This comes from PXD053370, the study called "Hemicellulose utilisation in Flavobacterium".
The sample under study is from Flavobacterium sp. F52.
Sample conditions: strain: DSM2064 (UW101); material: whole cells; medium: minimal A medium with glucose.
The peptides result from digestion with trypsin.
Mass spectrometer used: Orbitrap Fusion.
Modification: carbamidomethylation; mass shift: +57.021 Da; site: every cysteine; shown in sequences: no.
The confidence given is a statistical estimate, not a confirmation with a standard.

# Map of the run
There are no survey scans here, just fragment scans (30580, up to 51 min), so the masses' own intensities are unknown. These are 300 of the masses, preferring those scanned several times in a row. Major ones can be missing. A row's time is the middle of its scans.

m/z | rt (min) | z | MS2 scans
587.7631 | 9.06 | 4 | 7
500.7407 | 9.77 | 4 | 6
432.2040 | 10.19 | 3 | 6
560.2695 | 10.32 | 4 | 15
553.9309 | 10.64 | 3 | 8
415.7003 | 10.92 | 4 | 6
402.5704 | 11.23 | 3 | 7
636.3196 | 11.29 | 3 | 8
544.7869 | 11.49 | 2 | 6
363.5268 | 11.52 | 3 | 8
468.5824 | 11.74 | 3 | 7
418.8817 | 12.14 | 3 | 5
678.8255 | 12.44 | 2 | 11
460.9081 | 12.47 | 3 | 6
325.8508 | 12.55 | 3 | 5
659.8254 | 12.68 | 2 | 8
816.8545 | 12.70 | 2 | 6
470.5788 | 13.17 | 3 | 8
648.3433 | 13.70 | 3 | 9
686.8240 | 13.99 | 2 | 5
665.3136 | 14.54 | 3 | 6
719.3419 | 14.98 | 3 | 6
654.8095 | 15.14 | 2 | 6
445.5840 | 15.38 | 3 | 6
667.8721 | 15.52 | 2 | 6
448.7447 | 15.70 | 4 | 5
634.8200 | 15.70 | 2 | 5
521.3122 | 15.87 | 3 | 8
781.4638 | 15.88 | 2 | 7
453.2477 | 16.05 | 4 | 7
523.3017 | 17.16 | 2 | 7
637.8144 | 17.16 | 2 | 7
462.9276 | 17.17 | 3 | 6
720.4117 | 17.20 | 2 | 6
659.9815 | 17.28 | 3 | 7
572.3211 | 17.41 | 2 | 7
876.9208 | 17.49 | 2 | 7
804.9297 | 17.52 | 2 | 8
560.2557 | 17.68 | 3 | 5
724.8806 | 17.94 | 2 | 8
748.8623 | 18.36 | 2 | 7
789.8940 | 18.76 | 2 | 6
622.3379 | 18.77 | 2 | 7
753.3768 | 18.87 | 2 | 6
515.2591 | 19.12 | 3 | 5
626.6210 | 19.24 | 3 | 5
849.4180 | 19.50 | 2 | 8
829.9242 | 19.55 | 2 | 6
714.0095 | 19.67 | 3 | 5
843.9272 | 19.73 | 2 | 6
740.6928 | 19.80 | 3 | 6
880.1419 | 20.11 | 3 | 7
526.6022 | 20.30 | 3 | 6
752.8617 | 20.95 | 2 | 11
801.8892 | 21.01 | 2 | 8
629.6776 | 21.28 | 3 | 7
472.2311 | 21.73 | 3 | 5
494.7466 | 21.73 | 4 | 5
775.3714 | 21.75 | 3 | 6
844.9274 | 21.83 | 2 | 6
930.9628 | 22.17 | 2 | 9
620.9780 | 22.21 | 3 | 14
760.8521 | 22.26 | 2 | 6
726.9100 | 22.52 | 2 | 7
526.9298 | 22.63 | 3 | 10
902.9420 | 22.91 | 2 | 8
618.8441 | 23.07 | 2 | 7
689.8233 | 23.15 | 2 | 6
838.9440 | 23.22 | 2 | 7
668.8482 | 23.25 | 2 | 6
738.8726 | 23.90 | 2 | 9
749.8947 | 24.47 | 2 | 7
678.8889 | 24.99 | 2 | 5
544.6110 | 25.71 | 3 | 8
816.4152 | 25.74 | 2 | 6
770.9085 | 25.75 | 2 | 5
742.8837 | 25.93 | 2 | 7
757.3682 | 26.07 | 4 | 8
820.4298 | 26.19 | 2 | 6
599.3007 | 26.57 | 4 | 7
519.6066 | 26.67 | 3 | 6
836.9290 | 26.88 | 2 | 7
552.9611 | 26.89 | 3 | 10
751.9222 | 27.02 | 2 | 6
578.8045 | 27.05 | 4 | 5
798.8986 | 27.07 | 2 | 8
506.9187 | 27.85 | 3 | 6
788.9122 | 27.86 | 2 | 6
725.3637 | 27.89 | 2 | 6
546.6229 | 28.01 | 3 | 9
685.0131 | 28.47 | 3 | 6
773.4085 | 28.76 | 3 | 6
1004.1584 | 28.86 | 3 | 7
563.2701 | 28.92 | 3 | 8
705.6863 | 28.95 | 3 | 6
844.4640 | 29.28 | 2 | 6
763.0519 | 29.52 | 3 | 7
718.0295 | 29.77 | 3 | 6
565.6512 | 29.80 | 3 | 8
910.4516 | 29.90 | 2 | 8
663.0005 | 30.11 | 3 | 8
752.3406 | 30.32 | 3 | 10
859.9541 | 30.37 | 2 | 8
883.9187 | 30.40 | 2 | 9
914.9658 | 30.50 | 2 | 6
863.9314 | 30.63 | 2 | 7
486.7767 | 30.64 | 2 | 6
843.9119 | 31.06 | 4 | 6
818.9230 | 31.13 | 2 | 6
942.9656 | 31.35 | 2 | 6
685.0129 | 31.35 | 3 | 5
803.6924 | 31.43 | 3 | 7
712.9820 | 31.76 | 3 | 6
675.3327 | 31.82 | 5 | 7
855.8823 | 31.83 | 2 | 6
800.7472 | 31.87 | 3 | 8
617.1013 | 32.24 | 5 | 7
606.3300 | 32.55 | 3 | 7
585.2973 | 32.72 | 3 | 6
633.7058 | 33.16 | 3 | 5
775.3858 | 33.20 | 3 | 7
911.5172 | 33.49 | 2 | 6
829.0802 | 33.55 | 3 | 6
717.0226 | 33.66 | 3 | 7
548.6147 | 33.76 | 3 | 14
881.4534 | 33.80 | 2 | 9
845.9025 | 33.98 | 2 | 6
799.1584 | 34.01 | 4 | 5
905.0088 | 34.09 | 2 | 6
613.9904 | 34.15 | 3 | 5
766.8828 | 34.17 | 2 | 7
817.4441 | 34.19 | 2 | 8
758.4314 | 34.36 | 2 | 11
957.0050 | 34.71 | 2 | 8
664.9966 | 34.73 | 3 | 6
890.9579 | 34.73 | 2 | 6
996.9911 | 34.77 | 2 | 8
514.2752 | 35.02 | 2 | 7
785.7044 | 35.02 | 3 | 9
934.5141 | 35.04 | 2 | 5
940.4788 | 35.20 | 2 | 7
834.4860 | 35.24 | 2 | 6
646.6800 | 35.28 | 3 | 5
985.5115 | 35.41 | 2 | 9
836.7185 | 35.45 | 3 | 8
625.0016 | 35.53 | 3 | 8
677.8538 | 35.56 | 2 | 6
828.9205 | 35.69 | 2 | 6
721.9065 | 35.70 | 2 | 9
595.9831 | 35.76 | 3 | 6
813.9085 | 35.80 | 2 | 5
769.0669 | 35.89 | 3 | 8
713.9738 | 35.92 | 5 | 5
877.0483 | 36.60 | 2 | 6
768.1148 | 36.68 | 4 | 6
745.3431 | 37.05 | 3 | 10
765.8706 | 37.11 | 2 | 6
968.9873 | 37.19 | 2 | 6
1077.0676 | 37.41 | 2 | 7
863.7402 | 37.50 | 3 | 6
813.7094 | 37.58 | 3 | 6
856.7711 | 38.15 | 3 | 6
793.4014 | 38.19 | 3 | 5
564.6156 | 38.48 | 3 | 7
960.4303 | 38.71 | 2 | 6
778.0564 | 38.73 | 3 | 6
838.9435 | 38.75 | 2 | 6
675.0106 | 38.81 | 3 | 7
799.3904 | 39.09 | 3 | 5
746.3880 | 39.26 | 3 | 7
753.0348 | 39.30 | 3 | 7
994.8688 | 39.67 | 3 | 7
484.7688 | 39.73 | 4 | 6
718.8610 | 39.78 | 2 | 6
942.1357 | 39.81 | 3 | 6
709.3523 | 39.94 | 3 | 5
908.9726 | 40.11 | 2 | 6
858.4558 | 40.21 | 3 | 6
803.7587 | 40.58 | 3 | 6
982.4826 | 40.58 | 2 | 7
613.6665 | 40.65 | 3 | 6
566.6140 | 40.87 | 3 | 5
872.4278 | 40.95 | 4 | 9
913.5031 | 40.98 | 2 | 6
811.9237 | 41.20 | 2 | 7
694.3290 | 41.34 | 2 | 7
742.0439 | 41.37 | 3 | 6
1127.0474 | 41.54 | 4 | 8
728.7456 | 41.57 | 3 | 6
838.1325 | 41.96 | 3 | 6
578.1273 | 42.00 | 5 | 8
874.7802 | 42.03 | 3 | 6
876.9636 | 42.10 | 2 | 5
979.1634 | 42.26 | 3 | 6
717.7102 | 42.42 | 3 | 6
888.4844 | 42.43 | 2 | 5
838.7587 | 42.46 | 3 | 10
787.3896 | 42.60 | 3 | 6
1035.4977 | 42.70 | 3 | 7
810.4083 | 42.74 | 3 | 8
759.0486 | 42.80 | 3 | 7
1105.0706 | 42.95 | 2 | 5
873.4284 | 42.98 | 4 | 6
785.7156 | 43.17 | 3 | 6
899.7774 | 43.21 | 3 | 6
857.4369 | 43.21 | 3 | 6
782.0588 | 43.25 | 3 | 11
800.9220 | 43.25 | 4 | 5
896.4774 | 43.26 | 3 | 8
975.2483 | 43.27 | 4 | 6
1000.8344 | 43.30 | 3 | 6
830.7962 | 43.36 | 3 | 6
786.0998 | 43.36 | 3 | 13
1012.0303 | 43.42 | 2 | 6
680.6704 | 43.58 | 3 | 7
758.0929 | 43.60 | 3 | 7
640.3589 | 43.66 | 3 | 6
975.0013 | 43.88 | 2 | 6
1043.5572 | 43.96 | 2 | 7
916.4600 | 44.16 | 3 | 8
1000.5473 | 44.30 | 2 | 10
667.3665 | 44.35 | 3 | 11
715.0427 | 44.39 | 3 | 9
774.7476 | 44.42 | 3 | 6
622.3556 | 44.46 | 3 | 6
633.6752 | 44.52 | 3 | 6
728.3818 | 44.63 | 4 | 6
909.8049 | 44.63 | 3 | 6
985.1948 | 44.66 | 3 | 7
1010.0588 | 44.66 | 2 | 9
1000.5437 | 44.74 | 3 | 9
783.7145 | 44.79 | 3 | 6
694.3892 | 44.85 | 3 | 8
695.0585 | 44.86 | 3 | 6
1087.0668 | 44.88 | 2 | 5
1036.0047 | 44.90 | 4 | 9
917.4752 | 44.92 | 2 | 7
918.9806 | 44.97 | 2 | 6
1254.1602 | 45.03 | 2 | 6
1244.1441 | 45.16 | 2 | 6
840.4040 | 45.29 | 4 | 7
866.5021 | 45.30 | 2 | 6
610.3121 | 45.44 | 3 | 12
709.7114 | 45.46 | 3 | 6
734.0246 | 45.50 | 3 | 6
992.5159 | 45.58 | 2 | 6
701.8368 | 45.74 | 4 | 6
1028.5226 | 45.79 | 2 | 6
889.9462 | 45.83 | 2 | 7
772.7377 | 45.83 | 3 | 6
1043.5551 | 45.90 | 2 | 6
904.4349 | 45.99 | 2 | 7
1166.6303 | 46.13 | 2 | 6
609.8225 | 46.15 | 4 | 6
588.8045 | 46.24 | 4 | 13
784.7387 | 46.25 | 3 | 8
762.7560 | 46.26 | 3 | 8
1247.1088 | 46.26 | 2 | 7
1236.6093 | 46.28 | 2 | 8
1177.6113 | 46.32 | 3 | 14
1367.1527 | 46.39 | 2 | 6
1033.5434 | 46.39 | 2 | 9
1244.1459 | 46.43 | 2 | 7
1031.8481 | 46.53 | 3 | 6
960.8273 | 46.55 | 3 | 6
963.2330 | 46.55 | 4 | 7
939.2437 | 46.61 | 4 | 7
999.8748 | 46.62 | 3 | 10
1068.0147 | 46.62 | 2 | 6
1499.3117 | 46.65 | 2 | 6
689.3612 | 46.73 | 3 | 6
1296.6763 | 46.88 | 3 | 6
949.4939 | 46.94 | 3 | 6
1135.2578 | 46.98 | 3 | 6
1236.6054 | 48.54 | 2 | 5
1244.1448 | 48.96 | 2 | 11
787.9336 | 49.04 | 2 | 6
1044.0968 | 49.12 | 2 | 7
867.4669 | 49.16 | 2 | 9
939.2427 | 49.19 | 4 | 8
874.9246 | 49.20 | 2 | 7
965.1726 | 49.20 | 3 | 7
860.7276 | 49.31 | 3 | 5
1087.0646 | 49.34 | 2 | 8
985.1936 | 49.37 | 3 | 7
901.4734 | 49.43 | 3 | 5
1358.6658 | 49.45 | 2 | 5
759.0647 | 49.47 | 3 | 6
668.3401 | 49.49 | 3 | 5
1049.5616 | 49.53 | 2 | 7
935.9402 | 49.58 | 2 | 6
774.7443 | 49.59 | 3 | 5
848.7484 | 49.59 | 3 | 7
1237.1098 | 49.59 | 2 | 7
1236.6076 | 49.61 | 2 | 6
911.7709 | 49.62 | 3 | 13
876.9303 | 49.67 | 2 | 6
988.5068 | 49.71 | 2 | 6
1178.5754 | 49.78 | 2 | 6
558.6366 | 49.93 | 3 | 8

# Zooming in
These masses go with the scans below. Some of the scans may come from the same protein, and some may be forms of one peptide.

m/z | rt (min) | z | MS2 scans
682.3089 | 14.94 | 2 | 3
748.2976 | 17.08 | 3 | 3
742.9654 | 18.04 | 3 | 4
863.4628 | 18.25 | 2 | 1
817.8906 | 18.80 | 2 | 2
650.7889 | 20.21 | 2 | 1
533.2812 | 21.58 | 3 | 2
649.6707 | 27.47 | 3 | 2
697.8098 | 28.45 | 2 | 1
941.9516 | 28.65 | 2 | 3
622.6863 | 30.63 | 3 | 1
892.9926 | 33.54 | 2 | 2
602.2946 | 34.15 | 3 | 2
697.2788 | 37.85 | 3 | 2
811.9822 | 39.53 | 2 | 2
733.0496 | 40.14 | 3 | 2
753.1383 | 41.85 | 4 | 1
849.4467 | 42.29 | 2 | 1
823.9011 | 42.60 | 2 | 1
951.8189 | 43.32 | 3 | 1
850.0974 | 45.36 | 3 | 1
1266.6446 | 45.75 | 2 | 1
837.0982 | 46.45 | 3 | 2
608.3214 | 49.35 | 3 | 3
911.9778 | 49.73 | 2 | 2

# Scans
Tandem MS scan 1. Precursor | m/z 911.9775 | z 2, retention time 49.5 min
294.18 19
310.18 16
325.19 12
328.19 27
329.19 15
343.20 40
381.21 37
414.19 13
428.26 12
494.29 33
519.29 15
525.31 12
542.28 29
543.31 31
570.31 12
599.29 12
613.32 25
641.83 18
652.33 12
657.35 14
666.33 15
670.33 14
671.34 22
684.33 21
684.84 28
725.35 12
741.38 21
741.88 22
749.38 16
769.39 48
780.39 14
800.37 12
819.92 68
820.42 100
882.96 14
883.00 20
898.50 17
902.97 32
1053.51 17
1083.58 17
Annotation: y2 = 294.18, b4-H2O = 325.19, b4 = 343.20, y3 = 381.21, y4 = 494.29, b6-H2O = 525.31, b6 = 543.31, y5 = 657.35, y13 2+ = 684.33, y13 2+ isotope = 684.84, y15 2+ = 769.39, y16 2+ = 819.92, y16 2+ isotope = 820.42, y8 = 898.50, precursor-H2O 2+ = 902.97, b12 = 1053.51
Interpretation: AITGLSMGGHGALYLSFK
Posterior probability: 0.99

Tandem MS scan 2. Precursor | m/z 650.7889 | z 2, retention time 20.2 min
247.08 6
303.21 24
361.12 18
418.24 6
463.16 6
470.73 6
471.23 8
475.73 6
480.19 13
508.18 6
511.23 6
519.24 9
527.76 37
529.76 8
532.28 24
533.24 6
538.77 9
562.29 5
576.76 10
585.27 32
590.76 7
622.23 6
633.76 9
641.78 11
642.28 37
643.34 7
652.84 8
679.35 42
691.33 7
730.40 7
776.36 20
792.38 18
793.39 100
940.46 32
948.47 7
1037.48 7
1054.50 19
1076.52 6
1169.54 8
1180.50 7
Annotation: b2 = 247.08, y2 = 303.21, b3 = 361.12, y3 = 418.24, y7 2+ = 470.73, a4 = 480.19, b4 = 508.18, y8-NH3 2+ = 519.24, y8 2+ = 527.76, y4 = 532.28, y9-NH3 2+ = 576.76, y9 2+ = 585.27, b5 = 622.23, precursor-H2O 2+ = 641.78, precursor-NH3 2+ = 642.28, y5 = 679.35, y6-NH3 = 776.36, y6 = 793.39, y7 = 940.46, y8-NH3 = 1037.48, y8 = 1054.50, y9 = 1169.54
Interpretation: MDNFNFNDKR
Posterior probability: 0.99

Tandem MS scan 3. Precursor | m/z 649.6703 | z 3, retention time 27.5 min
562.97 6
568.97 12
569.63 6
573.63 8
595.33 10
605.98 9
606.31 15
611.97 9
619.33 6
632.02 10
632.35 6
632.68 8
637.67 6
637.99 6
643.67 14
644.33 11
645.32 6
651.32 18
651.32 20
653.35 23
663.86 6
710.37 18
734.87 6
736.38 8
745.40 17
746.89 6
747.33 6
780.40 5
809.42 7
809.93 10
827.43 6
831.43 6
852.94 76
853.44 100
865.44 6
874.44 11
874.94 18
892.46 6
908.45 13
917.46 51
Annotation: y14 3+ = 568.97, y10 2+ = 595.33, y15 3+ = 611.97, y5 = 619.33, precursor-H2O 3+ = 643.67, y11 2+ = 663.86, y12-H2O 2+ = 736.38, y12 2+ = 745.40, y13 2+ = 809.42, y13 2+ isotope = 809.93, y14 2+ = 852.94, y14 2+ isotope = 853.44, y15-H2O 2+ = 908.45, y15 2+ = 917.46
Interpretation: IESQYHSIEKLEEITK
Posterior probability: 0.90

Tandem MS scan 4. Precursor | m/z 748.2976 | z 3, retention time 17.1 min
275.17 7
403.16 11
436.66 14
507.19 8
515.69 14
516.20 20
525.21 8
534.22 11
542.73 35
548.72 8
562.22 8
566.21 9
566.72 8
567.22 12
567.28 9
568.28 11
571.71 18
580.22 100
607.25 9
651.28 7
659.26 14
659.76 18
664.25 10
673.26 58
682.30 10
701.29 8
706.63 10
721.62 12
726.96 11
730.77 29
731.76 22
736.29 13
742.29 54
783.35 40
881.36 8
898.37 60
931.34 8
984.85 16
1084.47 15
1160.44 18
Annotation: y2 = 275.17, internal-WDT = 403.16, b8 2+ = 436.66, b10-NH3 2+ = 507.19, b10 2+ = 515.69, y8-NH3 2+ = 534.22, y8 2+ = 542.73, y4 = 567.28, b11-NH3 2+ = 571.71, b11 2+ = 580.22, y9 2+ = 607.25, b12-H2O 2+ = 664.25, b12 2+ = 673.26, y5 = 682.30, b13 2+ = 730.77, precursor-H2O 3+ = 742.29, y6 = 783.35, y7-NH3 = 881.36, y7 = 898.37, b17 2+ = 984.85, y8 = 1084.47
Interpretation: M(ox)DGHKGDDGTEWDTDYEQK
Posterior probability: 0.90

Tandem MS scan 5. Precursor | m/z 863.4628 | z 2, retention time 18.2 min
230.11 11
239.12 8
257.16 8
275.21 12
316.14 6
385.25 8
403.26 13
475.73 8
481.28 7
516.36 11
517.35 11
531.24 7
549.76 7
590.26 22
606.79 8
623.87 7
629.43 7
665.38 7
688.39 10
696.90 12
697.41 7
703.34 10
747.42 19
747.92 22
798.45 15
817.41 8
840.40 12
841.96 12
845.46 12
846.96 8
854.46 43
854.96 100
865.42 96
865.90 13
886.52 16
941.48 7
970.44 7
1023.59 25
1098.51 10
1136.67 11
Annotation: y2 = 275.21, y3-H2O = 385.25, y3 = 403.26, b5 = 590.26, y10-H2O 2+ = 623.87, y5 = 629.43, y11-NH3 2+ = 688.39, y11 2+ = 696.90, b6 = 703.34, y12 2+ = 747.42, y12 2+ isotope = 747.92, b7 = 840.40, precursor-H2O 2+ = 854.46, precursor-NH3 2+ = 854.96, y7 = 886.52, y8 = 1023.59, y9 = 1136.67
Interpretation: MTTQQLHEQILQKK
Posterior probability: 0.99

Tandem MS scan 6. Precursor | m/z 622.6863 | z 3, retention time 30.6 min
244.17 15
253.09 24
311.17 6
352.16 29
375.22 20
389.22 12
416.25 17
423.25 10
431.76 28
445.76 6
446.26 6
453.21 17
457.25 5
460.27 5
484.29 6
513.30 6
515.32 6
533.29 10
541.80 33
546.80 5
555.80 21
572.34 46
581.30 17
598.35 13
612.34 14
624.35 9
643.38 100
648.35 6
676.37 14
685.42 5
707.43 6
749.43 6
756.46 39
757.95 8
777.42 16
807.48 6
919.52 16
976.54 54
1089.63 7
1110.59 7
Annotation: y9-H2O 2+ = 546.80, y9 2+ = 555.80, b10-H2O 2+ = 572.34, y10 2+ = 612.34, b6 = 643.38, b7 = 756.46, y14-H2O 2+ = 807.48, b8 = 919.52, y9 = 1110.59
Interpretation: FSIVVPLYNKEKSVSR
Posterior probability: 0.60

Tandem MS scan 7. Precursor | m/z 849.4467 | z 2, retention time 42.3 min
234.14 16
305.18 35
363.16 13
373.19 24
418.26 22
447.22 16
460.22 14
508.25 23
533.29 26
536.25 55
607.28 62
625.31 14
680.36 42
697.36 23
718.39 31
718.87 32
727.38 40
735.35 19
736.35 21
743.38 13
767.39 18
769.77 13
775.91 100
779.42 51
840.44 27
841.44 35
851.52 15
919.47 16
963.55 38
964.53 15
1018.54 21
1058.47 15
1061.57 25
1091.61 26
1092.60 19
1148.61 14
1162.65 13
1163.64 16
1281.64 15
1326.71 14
Annotation: y2 = 234.14, y3 = 305.18, internal-QYA = 363.16, b3 = 373.19, y4 = 418.26, internal-FDIA = 447.22, internal-PQYA = 460.22, a4 = 508.25, y5 = 533.29, b4 = 536.25, b5 = 607.28, y6 = 680.36, y13-H2O 2+ = 718.39, y13-NH3 2+ = 718.87, y13 2+ = 727.38, b6 = 735.35, y14-NH3 2+ = 767.39, y14 2+ = 775.91, y7 = 779.42, precursor-H2O 2+ = 840.44, b8 = 919.47, y9 = 963.55, b9 = 1018.54, y10 = 1091.61, y11 = 1162.65, y11 isotope = 1163.64
Interpretation: FPQYAQIAVFDIASK
Posterior probability: 0.99

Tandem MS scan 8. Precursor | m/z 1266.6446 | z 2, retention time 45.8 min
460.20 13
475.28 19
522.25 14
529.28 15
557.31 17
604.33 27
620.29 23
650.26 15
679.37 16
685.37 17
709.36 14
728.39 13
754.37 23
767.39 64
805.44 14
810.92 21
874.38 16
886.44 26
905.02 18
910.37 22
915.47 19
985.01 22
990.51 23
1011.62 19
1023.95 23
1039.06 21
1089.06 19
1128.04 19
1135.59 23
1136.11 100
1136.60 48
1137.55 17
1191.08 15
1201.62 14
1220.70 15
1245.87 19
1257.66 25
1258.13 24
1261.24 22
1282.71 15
Annotation: y4 = 475.28, y5 = 604.33, y6 = 767.39, b8 = 910.37, b20-H2O 2+ = 1128.04, y20 2+ = 1135.59, precursor-NH3 2+ = 1258.13, y11 = 1282.71
Interpretation: MMPYSDKGNLIAAILFYENTLK
Posterior probability: 0.60

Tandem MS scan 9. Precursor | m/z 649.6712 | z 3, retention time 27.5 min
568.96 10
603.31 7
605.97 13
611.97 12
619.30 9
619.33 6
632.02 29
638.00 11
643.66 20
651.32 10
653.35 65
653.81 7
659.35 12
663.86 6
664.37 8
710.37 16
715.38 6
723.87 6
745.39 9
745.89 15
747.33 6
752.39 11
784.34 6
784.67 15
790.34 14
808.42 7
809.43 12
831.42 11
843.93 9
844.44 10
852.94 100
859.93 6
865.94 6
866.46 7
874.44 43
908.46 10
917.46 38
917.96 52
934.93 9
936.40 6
The same precursor as scan 3 and at about the same time. Shared peaks include that scan's y5, y11 2+, y12 2+, y13 2+, y14 2+, y14 3+, y15 2+ and y15 3+.
Annotation: y14 3+ = 568.96, y15 3+ = 611.97, y5 = 619.33, y11 2+ = 663.86, y11 2+ isotope = 664.37, y6-NH3 = 715.38, y12 2+ = 745.39, y12 2+ isotope = 745.89, y13 2+ = 809.43, y14-H2O 2+ = 843.93, y14-NH3 2+ = 844.44, y14 2+ = 852.94, y15-H2O 2+ = 908.46, y15 2+ = 917.46, y15 2+ isotope = 917.96
Interpretation: IESQYHSIEKLEEITK
Posterior probability: 0.90

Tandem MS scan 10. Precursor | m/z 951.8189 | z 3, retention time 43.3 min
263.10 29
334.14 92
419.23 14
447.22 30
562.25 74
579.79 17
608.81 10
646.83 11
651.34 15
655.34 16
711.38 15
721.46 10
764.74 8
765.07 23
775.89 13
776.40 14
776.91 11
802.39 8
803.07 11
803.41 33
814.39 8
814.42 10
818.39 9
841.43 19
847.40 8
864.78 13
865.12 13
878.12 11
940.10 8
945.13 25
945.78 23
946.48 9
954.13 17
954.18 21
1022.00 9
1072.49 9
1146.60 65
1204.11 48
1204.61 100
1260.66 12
Annotation: b2 = 263.10, b3 = 334.14, a4 = 419.23, b4 = 447.22, b5 = 562.25, y20 2+ = 1146.60, y21 2+ = 1204.11, y21 2+ isotope = 1204.61, y22 2+ = 1260.66
Interpretation: DFAIDPTGNYLLVGHQYTNDIVIFK
Posterior probability: 0.60

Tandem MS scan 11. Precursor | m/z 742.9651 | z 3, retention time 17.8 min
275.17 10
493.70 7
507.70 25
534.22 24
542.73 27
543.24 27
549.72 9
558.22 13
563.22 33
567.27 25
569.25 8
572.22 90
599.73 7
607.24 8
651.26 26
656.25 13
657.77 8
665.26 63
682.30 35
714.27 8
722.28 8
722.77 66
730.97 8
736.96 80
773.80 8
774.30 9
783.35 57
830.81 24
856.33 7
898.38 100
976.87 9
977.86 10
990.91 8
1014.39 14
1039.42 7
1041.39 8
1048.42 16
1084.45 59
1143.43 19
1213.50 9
Compared with scan 4, the neutral mass is about 16.00 Da lighter. Shared peaks include scan 4's y2, y4, y5, y6, y7, y8, y8 2+ and y9 2+. Moved by the same mass, divided by the ion's charge: scan 4's b10 2+ to 507.70, b11 2+ to 572.22, b12 2+ to 665.26, b13 2+ to 722.77, b17 2+ to 976.87.
Annotation: y2 = 275.17, b10 2+ = 507.70, y8-NH3 2+ = 534.22, y8 2+ = 542.73, y8 2+ isotope = 543.24, b11-H2O 2+ = 563.22, y4 = 567.27, b5 = 569.25, b11 2+ = 572.22, y9 2+ = 607.24, b12-H2O 2+ = 656.25, y10 2+ = 657.77, b12 2+ = 665.26, y5 = 682.30, b13 2+ = 722.77, precursor-H2O 3+ = 736.96, y6 = 783.35, b15 2+ = 830.81, b8 = 856.33, y7 = 898.38, b17 2+ = 976.87, y17 2+ = 990.91, b10 = 1014.39, y18-H2O 2+ = 1039.42, y18 2+ = 1048.42, y8 = 1084.45, b11 = 1143.43, y9 = 1213.50
Interpretation: MDGHKGDDGTEWDTDYEQK
Posterior probability: 0.99

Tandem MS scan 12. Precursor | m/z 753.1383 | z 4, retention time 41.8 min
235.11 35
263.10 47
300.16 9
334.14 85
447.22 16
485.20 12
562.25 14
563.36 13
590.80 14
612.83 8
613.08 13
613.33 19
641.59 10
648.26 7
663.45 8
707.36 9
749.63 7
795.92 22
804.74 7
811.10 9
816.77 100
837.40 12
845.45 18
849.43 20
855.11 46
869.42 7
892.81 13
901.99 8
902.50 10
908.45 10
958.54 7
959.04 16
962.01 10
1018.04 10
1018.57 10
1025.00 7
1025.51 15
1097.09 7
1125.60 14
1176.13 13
Annotation: a2 = 235.11, b2 = 263.10, b3 = 334.14, b4 = 447.22, b5 = 562.25, y4 = 563.36, y13 2+ = 795.92, y21 3+ = 816.77, y14 2+ = 845.45, y22 3+ = 855.11, y23 3+ = 892.81, y15 2+ = 901.99, y15 2+ isotope = 902.50, y16 2+ = 958.54, y16 2+ isotope = 959.04, y18 2+ = 1097.09, y19 2+ = 1125.60, y20 2+ = 1176.13
Interpretation: DFAIDPTGNYLLVGHQYTNDIVIFKR
Posterior probability: 0.90

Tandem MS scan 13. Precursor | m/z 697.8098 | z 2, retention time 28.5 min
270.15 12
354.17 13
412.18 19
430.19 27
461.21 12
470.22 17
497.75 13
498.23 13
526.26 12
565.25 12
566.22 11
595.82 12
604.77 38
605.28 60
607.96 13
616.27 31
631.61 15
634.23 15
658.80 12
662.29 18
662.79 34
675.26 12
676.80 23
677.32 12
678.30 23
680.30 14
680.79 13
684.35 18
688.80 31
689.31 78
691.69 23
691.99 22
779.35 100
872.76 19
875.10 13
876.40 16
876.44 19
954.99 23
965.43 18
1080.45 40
Annotation: b4-H2O = 412.18, b4 = 430.19, y9 2+ = 604.77, b5 = 616.27, y10 2+ = 662.29, y5 = 678.30, precursor-H2O 2+ = 688.80, y6 = 779.35, y7 = 965.43, y8 = 1080.45
Interpretation: ADKDWTEMGWR
Posterior probability: 0.99

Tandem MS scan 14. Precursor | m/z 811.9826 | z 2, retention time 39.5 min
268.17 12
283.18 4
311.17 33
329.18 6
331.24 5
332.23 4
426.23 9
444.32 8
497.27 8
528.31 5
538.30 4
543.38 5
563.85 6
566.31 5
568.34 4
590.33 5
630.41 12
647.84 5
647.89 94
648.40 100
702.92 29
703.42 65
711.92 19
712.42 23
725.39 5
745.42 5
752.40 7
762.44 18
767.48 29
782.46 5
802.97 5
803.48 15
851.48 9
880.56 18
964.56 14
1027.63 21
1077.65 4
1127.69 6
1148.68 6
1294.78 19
Annotation: internal-PAV = 268.17, b3-H2O = 311.17, b3 = 329.18, y3 = 331.24, b4 = 426.23, y4 = 444.32, b5 = 497.27, internal-PAVFL = 528.31, y5 = 543.38, y10 2+ = 563.85, b11 2+ = 590.33, y6 = 630.41, y12 2+ = 647.89, y12 2+ isotope = 648.40, y13-H2O 2+ = 702.92, b13 2+ = 703.42, y13 2+ = 711.92, y13 2+ isotope = 712.42, b7-H2O = 725.39, y14 2+ = 762.44, y7 = 767.48, precursor-H2O 2+ = 802.97, precursor-NH3 2+ = 803.48, y8 = 880.56, y9 = 1027.63, y12 = 1294.78
Interpretation: VTQPAVFLHSVILAK
Posterior probability: 0.99

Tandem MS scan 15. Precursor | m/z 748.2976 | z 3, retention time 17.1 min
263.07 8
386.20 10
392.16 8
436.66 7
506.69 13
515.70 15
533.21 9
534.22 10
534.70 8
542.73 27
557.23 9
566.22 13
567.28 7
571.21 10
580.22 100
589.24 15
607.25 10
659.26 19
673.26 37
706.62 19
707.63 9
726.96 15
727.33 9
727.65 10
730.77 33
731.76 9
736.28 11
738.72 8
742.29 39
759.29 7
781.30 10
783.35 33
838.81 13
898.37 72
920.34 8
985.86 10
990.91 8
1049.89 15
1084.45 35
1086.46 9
The same precursor as scan 4 and at about the same time. Recurring here: that scan's b12 2+, b13 2+, y4, y6, y7, y8, y8 2+ and y9 2+.
Annotation: b2 = 263.07, y3-H2O = 386.20, b10-H2O 2+ = 506.69, b10 2+ = 515.70, y8-NH3 2+ = 534.22, y8 2+ = 542.73, y4 = 567.28, b11-H2O 2+ = 571.21, b11 2+ = 580.22, y9 2+ = 607.25, b12 2+ = 673.26, precursor-CH4SO 3+ = 726.96, b13 2+ = 730.77, precursor-H2O 3+ = 742.29, b14 2+ = 781.30, y6 = 783.35, b15 2+ = 838.81, y7 = 898.37, b16 2+ = 920.34, y17 2+ = 990.91, y8 = 1084.45
Interpretation: M(ox)DGHKGDDGTEWDTDYEQK
Posterior probability: 0.99

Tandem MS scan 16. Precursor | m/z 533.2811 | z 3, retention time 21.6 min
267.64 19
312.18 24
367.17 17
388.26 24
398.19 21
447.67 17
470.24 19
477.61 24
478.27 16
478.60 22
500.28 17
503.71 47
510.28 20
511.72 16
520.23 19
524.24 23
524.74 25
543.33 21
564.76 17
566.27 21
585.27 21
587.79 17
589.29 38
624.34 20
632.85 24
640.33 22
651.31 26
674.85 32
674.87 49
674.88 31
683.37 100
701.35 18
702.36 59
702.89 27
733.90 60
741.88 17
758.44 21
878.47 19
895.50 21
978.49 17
Compared with scan 5, this peptide measures about 128.09 Da lighter. Shifted by that mass, divided by the ion's charge: that scan's y7 to 758.44 (y6 here), y8 to 895.50 (y7 here), y11 2+ to 632.85 (y10 2+ here), y12 2+ to 683.37 (y11 2+ here).
Annotation: y3 = 388.26, y10-NH3 2+ = 624.34, y10 2+ = 632.85, y11-NH3 2+ = 674.87, y11 2+ = 683.37, y12 2+ = 733.90, y6 = 758.44, y7-NH3 = 878.47, y7 = 895.50
Interpretation: MTTQQLHEQILQK
Posterior probability: 0.99

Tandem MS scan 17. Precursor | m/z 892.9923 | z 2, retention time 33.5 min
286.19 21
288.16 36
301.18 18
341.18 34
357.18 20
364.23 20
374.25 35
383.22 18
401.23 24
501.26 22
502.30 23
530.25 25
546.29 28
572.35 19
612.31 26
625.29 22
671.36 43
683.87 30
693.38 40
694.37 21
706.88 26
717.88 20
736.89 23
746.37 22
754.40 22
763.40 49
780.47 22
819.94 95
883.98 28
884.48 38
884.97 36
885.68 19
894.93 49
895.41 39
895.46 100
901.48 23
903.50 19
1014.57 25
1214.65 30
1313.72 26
Annotation: b3 = 288.16, b4-H2O = 383.22, y5 = 502.30, y13-H2O 2+ = 683.87, b15-H2O 2+ = 754.40, b15 2+ = 763.40, b16 2+ = 819.94, precursor-H2O 2+ = 883.98, precursor-NH3 2+ = 884.48, y8 = 901.48, y9 = 1014.57, y11 = 1214.65, y12 = 1313.72
Interpretation: SSLLAVEALRNEGANIK
Posterior probability: 0.99

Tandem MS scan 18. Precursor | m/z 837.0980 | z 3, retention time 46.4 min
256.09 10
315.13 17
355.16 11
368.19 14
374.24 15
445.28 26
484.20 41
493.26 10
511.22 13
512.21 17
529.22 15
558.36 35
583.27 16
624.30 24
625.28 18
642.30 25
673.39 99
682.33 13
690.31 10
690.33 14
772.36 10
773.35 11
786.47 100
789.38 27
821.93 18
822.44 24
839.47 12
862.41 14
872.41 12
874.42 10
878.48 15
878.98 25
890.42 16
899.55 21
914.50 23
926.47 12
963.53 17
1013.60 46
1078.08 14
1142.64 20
Annotation: b3 = 315.13, y3 = 374.24, y4 = 445.28, b5-H2O = 511.22, b5 = 529.22, y5 = 558.36, b6-H2O = 624.30, b6-NH3 = 625.28, b6 = 642.30, y6 = 673.39, y7 = 786.47, b7 = 789.38, b8-H2O = 872.41, b8 = 890.42, y8 = 899.55, y9 = 1013.60, y10 = 1142.64
Interpretation: EANVDLFTLSNYENLLDLAVQK
Posterior probability: 0.99

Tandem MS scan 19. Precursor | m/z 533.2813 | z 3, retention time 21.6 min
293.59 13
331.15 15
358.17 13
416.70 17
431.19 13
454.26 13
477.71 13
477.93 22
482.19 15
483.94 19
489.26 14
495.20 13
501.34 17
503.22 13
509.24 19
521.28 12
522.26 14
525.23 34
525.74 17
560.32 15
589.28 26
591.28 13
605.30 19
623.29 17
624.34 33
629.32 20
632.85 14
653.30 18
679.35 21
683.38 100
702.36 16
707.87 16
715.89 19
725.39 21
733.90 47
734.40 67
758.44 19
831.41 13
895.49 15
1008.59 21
Same precursor as scan 16 and at about the same time. Recurring here: that scan's y6, y7, y10 2+, y11 2+ and y12 2+.
Annotation: internal-TQQ = 358.17, y4 = 501.34, y10-NH3 2+ = 624.34, y10 2+ = 632.85, y11 2+ = 683.38, y12 2+ = 733.90, y12 2+ isotope = 734.40, y6 = 758.44, y7 = 895.49, y8 = 1008.59
Interpretation: MTTQQLHEQILQK
Posterior probability: 0.99

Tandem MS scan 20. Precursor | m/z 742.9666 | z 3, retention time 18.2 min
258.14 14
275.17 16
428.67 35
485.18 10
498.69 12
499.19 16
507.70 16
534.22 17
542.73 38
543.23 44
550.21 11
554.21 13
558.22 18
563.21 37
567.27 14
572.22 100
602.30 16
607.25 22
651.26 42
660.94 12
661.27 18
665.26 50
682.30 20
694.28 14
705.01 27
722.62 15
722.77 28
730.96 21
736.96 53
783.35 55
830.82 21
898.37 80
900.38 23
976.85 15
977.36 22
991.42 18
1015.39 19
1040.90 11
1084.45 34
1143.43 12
The same precursor as scan 11 and at about the same time. Shared peaks include scan 11's y2, y4, y5, y6, y7, y8, y8 2+ and y9 2+.
Annotation: y2-NH3 = 258.14, y2 = 275.17, b8 2+ = 428.67, b10-H2O 2+ = 498.69, b10-NH3 2+ = 499.19, b10 2+ = 507.70, y8-NH3 2+ = 534.22, y8 2+ = 542.73, y8 2+ isotope = 543.23, b11-H2O 2+ = 563.21, y4 = 567.27, b11 2+ = 572.22, y9 2+ = 607.25, y17 3+ = 660.94, b12 2+ = 665.26, y5 = 682.30, b13 2+ = 722.77, precursor-H2O 3+ = 736.96, y6 = 783.35, b15 2+ = 830.82, y7 = 898.37, b17 2+ = 976.85, b18 2+ = 1040.90, y8 = 1084.45, b11 = 1143.43
Interpretation: MDGHKGDDGTEWDTDYEQK
Posterior probability: 0.99

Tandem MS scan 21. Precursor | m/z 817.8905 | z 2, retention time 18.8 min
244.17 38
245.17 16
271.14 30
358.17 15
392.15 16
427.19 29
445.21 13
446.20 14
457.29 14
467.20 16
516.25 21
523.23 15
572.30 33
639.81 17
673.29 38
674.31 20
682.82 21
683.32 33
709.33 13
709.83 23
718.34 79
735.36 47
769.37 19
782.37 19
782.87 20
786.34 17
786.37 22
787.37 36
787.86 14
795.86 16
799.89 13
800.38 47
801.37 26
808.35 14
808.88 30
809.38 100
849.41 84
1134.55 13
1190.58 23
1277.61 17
Annotation: y2 = 244.17, b3 = 271.14, b4 = 358.17, b5-H2O = 427.19, b5 = 445.21, y5 = 572.30, b8 = 673.29, y13-NH3 2+ = 674.31, y13 2+ = 682.82, y13 2+ isotope = 683.32, y14-H2O 2+ = 709.33, y14-NH3 2+ = 709.83, y14 2+ = 718.34, y6 = 735.36, y15 2+ = 782.37, b9 = 786.37, precursor-H2O 2+ = 808.88, precursor-NH3 2+ = 809.38, y7 = 849.41, y11 = 1190.58, y12 = 1277.61
Interpretation: AQASSGGNINYN(deam)NVPK
Posterior probability: 0.50
Next best: AQASSGGNINYNN(deam)VPK 0.45
The site of the modification is ambiguous.

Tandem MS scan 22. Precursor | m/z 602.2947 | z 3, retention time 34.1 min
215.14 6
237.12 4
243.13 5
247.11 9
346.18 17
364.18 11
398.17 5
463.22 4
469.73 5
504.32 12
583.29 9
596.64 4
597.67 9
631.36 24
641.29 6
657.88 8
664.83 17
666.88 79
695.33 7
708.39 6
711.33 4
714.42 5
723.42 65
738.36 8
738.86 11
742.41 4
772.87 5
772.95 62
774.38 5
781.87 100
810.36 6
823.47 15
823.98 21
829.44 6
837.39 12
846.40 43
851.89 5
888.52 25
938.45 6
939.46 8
Annotation: a2 = 215.14, b2 = 243.13, internal-SFY = 398.17, y8 2+ = 469.73, y10 2+ = 583.29, y11 2+ = 664.83, y6 = 695.33, y12 2+ = 738.36, y12 2+ isotope = 738.86, y13-H2O 2+ = 772.87, y13 2+ = 781.87, y7 = 810.36, y14-H2O 2+ = 837.39, y14 2+ = 846.40, y8 = 938.45
Interpretation: LESFYNIKDFENASK
Posterior probability: 0.99

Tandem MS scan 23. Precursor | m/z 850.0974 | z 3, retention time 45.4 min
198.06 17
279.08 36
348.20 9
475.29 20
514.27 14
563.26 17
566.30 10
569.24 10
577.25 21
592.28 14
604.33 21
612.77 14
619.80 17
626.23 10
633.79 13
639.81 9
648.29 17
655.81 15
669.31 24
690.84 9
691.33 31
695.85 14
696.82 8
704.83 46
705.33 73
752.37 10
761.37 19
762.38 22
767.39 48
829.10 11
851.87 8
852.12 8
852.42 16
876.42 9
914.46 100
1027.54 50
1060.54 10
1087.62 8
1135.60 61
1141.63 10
Annotation: b2 = 279.08, y4 = 475.29, y8 2+ = 514.27, b10 2+ = 577.25, y5 = 604.33, b5 = 626.23, b11 2+ = 633.79, b12 2+ = 669.31, b13 2+ = 704.83, b13 2+ isotope = 705.33, b14-H2O 2+ = 752.37, b14 2+ = 761.37, y6 = 767.39, y7 = 914.46, y8 = 1027.54, y20 2+ = 1135.60
Interpretation: M(ox)MPYSDKGNLIAAILFYENTLK
Posterior probability: 0.75
Next best: MM(ox)PYSDKGNLIAAILFYENTLK 0.25
The site of the modification is ambiguous.

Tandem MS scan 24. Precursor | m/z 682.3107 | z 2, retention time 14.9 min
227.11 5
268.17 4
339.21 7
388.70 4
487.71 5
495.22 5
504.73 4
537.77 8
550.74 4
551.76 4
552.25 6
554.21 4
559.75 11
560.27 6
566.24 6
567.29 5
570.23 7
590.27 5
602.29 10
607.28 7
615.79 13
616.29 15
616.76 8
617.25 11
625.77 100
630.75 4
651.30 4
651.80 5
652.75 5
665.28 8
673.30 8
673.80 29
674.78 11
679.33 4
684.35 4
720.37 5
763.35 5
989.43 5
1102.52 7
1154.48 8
Annotation: b3 = 268.17, b4 = 339.21, b10 2+ = 551.76, y4 = 554.21, b6 = 567.29, b11-NH3 2+ = 607.28, b11 2+ = 615.79, b11 2+ isotope = 616.29, y11-H2O 2+ = 616.76, y11-NH3 2+ = 617.25, y11 2+ = 625.77, b7-NH3 = 665.28, precursor-H2O 2+ = 673.30, precursor-NH3 2+ = 673.80, b10 = 1102.52
Interpretation: LPGANNDKYEQD
Posterior probability: 0.99

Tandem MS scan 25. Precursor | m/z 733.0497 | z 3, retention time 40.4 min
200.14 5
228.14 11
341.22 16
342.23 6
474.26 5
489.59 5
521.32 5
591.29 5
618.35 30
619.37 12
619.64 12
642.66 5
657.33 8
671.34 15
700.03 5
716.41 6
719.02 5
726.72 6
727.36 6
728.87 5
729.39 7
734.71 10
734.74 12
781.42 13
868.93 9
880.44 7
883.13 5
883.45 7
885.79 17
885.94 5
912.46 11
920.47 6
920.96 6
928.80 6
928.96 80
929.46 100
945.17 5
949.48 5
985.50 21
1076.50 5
Annotation: a2 = 200.14, b2 = 228.14, b3 = 341.22, y5 = 618.35, y15 3+ = 619.64, precursor-NH3 3+ = 727.36, y6 = 781.42, y14 2+ = 880.44, y7 = 912.46, y15 2+ = 928.96, y15 2+ isotope = 929.46, y16 2+ = 985.50
Interpretation: NIIPTFKEDQVMYPFVQK
Posterior probability: 0.90

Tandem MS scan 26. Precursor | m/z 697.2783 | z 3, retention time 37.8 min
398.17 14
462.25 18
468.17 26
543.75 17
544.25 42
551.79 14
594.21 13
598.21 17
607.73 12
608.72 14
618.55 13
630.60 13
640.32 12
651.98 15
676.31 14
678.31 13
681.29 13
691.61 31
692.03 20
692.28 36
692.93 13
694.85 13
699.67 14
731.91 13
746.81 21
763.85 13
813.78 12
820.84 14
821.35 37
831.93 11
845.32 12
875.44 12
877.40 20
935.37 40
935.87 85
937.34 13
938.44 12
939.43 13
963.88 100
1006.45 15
Annotation: no assignments
Interpretation: unknown

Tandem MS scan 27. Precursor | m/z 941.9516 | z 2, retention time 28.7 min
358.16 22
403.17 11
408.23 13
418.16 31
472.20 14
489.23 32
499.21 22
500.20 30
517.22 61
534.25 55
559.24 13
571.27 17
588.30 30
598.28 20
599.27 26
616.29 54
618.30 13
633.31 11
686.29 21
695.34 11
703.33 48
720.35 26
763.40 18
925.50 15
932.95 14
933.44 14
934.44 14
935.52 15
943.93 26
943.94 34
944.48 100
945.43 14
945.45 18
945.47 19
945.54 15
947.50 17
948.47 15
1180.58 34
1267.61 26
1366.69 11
Annotation: b4 = 418.16, a5 = 489.23, b5-H2O = 499.21, b5-NH3 = 500.20, b5 = 517.22, y5 = 534.25, a6 = 588.30, b6-H2O = 598.28, b6-NH3 = 599.27, b6 = 616.29, b7-NH3 = 686.29, b7 = 703.33, y7 = 720.35, precursor-H2O 2+ = 932.95, precursor-NH3 2+ = 933.44, y11 = 1180.58, y12 = 1267.61, y13 = 1366.69
Interpretation: SSENVVSPSYLSVSADNK
Posterior probability: 0.90

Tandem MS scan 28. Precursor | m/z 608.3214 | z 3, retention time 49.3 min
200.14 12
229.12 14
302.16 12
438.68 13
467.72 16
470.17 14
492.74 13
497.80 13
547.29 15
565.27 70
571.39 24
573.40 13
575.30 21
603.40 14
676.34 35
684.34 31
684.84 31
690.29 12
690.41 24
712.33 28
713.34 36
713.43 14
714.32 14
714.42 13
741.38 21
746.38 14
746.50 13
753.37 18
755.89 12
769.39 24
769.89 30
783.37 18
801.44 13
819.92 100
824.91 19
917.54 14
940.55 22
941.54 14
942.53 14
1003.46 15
Same neutral mass as scan 1, at another charge and at about the same time. The peaks in common include that scan's y13 2+, y15 2+ and y16 2+.
Annotation: y11 2+ = 575.30, y13 2+ = 684.34, y15 2+ = 769.39, y15 2+ isotope = 769.89, y16 2+ = 819.92
Interpretation: AITGLSMGGHGALYLSFK
Posterior probability: 0.60

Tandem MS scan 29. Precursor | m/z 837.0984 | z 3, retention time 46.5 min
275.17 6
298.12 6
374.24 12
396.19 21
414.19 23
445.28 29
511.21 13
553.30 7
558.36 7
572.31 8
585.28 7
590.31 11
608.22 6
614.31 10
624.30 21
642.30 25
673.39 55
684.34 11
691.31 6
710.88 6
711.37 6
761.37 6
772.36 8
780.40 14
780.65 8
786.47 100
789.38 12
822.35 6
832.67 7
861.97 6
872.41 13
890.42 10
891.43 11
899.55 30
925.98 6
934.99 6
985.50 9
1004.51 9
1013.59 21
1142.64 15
Same precursor as scan 18 and at about the same time. Shared peaks include scan 18's y3, y4, y5, y6, y7, y8, y9 and y10.
Annotation: y2 = 275.17, y3 = 374.24, b4-H2O = 396.19, b4 = 414.19, y4 = 445.28, b5-H2O = 511.21, y5 = 558.36, a6 = 614.31, b6-H2O = 624.30, b6 = 642.30, y6 = 673.39, b7-NH3 = 772.36, y7 = 786.47, b7 = 789.38, b8-H2O = 872.41, b8 = 890.42, b8 isotope = 891.43, y8 = 899.55, y16-NH3 2+ = 925.98, b9-H2O = 985.50, y9 = 1013.59, y10 = 1142.64
Interpretation: EANVDLFTLSNYENLLDLAVQK
Posterior probability: 0.99

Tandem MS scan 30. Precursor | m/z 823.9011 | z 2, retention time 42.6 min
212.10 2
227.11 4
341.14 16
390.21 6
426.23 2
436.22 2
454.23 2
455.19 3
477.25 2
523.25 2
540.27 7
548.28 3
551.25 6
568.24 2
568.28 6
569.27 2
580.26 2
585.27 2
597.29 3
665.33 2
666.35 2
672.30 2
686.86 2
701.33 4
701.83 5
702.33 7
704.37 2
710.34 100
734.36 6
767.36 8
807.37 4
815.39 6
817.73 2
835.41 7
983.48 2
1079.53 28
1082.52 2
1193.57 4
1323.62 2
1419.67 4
Annotation: internal-NP = 212.10, internal-NPE = 341.14, y3 = 390.21, b4-H2O = 436.22, b4 = 454.23, y4 = 477.25, y9 2+ = 540.27, y5 = 548.28, b5-NH3 = 551.25, b5 = 568.28, internal-PENPF = 585.27, y10 2+ = 597.29, b6 = 665.33, y12-H2O 2+ = 701.33, y12-NH3 2+ = 701.83, y12-NH3 2+ isotope = 702.33, y12 2+ = 710.34, y6 = 734.36, y13 2+ = 767.36, precursor-NH3 2+ = 815.39, y7 = 835.41, y9 = 1079.53, y10 = 1193.57, y12 = 1419.67
Interpretation: LNPENPFTWASGWK
Posterior probability: 0.99

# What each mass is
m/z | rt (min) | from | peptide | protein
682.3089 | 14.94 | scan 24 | LPGANNDKYEQD | -
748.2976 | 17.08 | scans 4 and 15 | M(ox)DGHKGDDGTEWDTDYEQK | -
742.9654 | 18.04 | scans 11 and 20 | MDGHKGDDGTEWDTDYEQK | -
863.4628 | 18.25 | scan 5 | MTTQQLHEQILQKK | pyrF
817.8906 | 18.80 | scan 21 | AQASSGGNINYN(deam)NVPK (site uncertain) | -
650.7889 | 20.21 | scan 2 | MDNFNFNDKR | -
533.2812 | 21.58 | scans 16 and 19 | MTTQQLHEQILQK | pyrF
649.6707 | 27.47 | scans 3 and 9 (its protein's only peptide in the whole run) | IESQYHSIEKLEEITK | Transcriptional regulator GlxA family, contains an amidase domain and an AraC-type DNA-binding HTH domain (A0ABY0M7T6) (rests on one peptide)
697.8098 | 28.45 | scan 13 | ADKDWTEMGWR | -
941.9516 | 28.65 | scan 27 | SSENVVSPSYLSVSADNK | 6-phosphogluconolactonase (A0AAC9GHQ8)
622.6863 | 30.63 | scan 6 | FSIVVPLYNKEKSVSR (uncertain) | -
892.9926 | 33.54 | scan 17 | SSLLAVEALRNEGANIK | a variant or close relative of pyrE
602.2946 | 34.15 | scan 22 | LESFYNIKDFENASK | -
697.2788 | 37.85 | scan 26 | unlabelled | -
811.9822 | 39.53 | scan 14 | VTQPAVFLHSVILAK | Malonyl CoA-acyl carrier protein transacylase (A0A2D0AHT7)
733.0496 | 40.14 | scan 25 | NIIPTFKEDQVMYPFVQK | -
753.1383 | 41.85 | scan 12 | DFAIDPTGNYLLVGHQYTNDIVIFKR | 6-phosphogluconolactonase (A0AAC9GHQ8)
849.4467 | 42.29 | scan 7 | FPQYAQIAVFDIASK | -
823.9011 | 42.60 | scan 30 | LNPENPFTWASGWK | pyrE
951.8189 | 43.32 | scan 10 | DFAIDPTGNYLLVGHQYTNDIVIFK (uncertain) | 6-phosphogluconolactonase (A0AAC9GHQ8), if the peptide is right
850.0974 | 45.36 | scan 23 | M(ox)MPYSDKGNLIAAILFYENTLK (site uncertain) | -
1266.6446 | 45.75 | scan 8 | MMPYSDKGNLIAAILFYENTLK (uncertain) | -
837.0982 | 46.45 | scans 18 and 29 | EANVDLFTLSNYENLLDLAVQK | pyrE
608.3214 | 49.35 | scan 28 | AITGLSMGGHGALYLSFK (uncertain) | -
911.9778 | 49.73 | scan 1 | AITGLSMGGHGALYLSFK | -

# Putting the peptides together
- Scans 5, 16 and 19: 2 peptides of Orotidine 5'-phosphate decarboxylase (pyrF, A0AAC9GGG7, Flavobacterium anhuiense). These scans cover residues 1-14 of its 275 residues.
- Scans 12 and 27: 2 peptides of 6-phosphogluconolactonase (pgl_1, A0AAC9GHQ8, Flavobacterium anhuiense). These scans cover residues 53-70 and 315-340 of its 367 residues. Scan 10 may belong here too.
- Scans 17, 18, 29 and 30: 3 peptides of Orotate phosphoribosyltransferase (pyrE, A0AAC9D046, Flavobacterium anhuiense) or of its close relatives.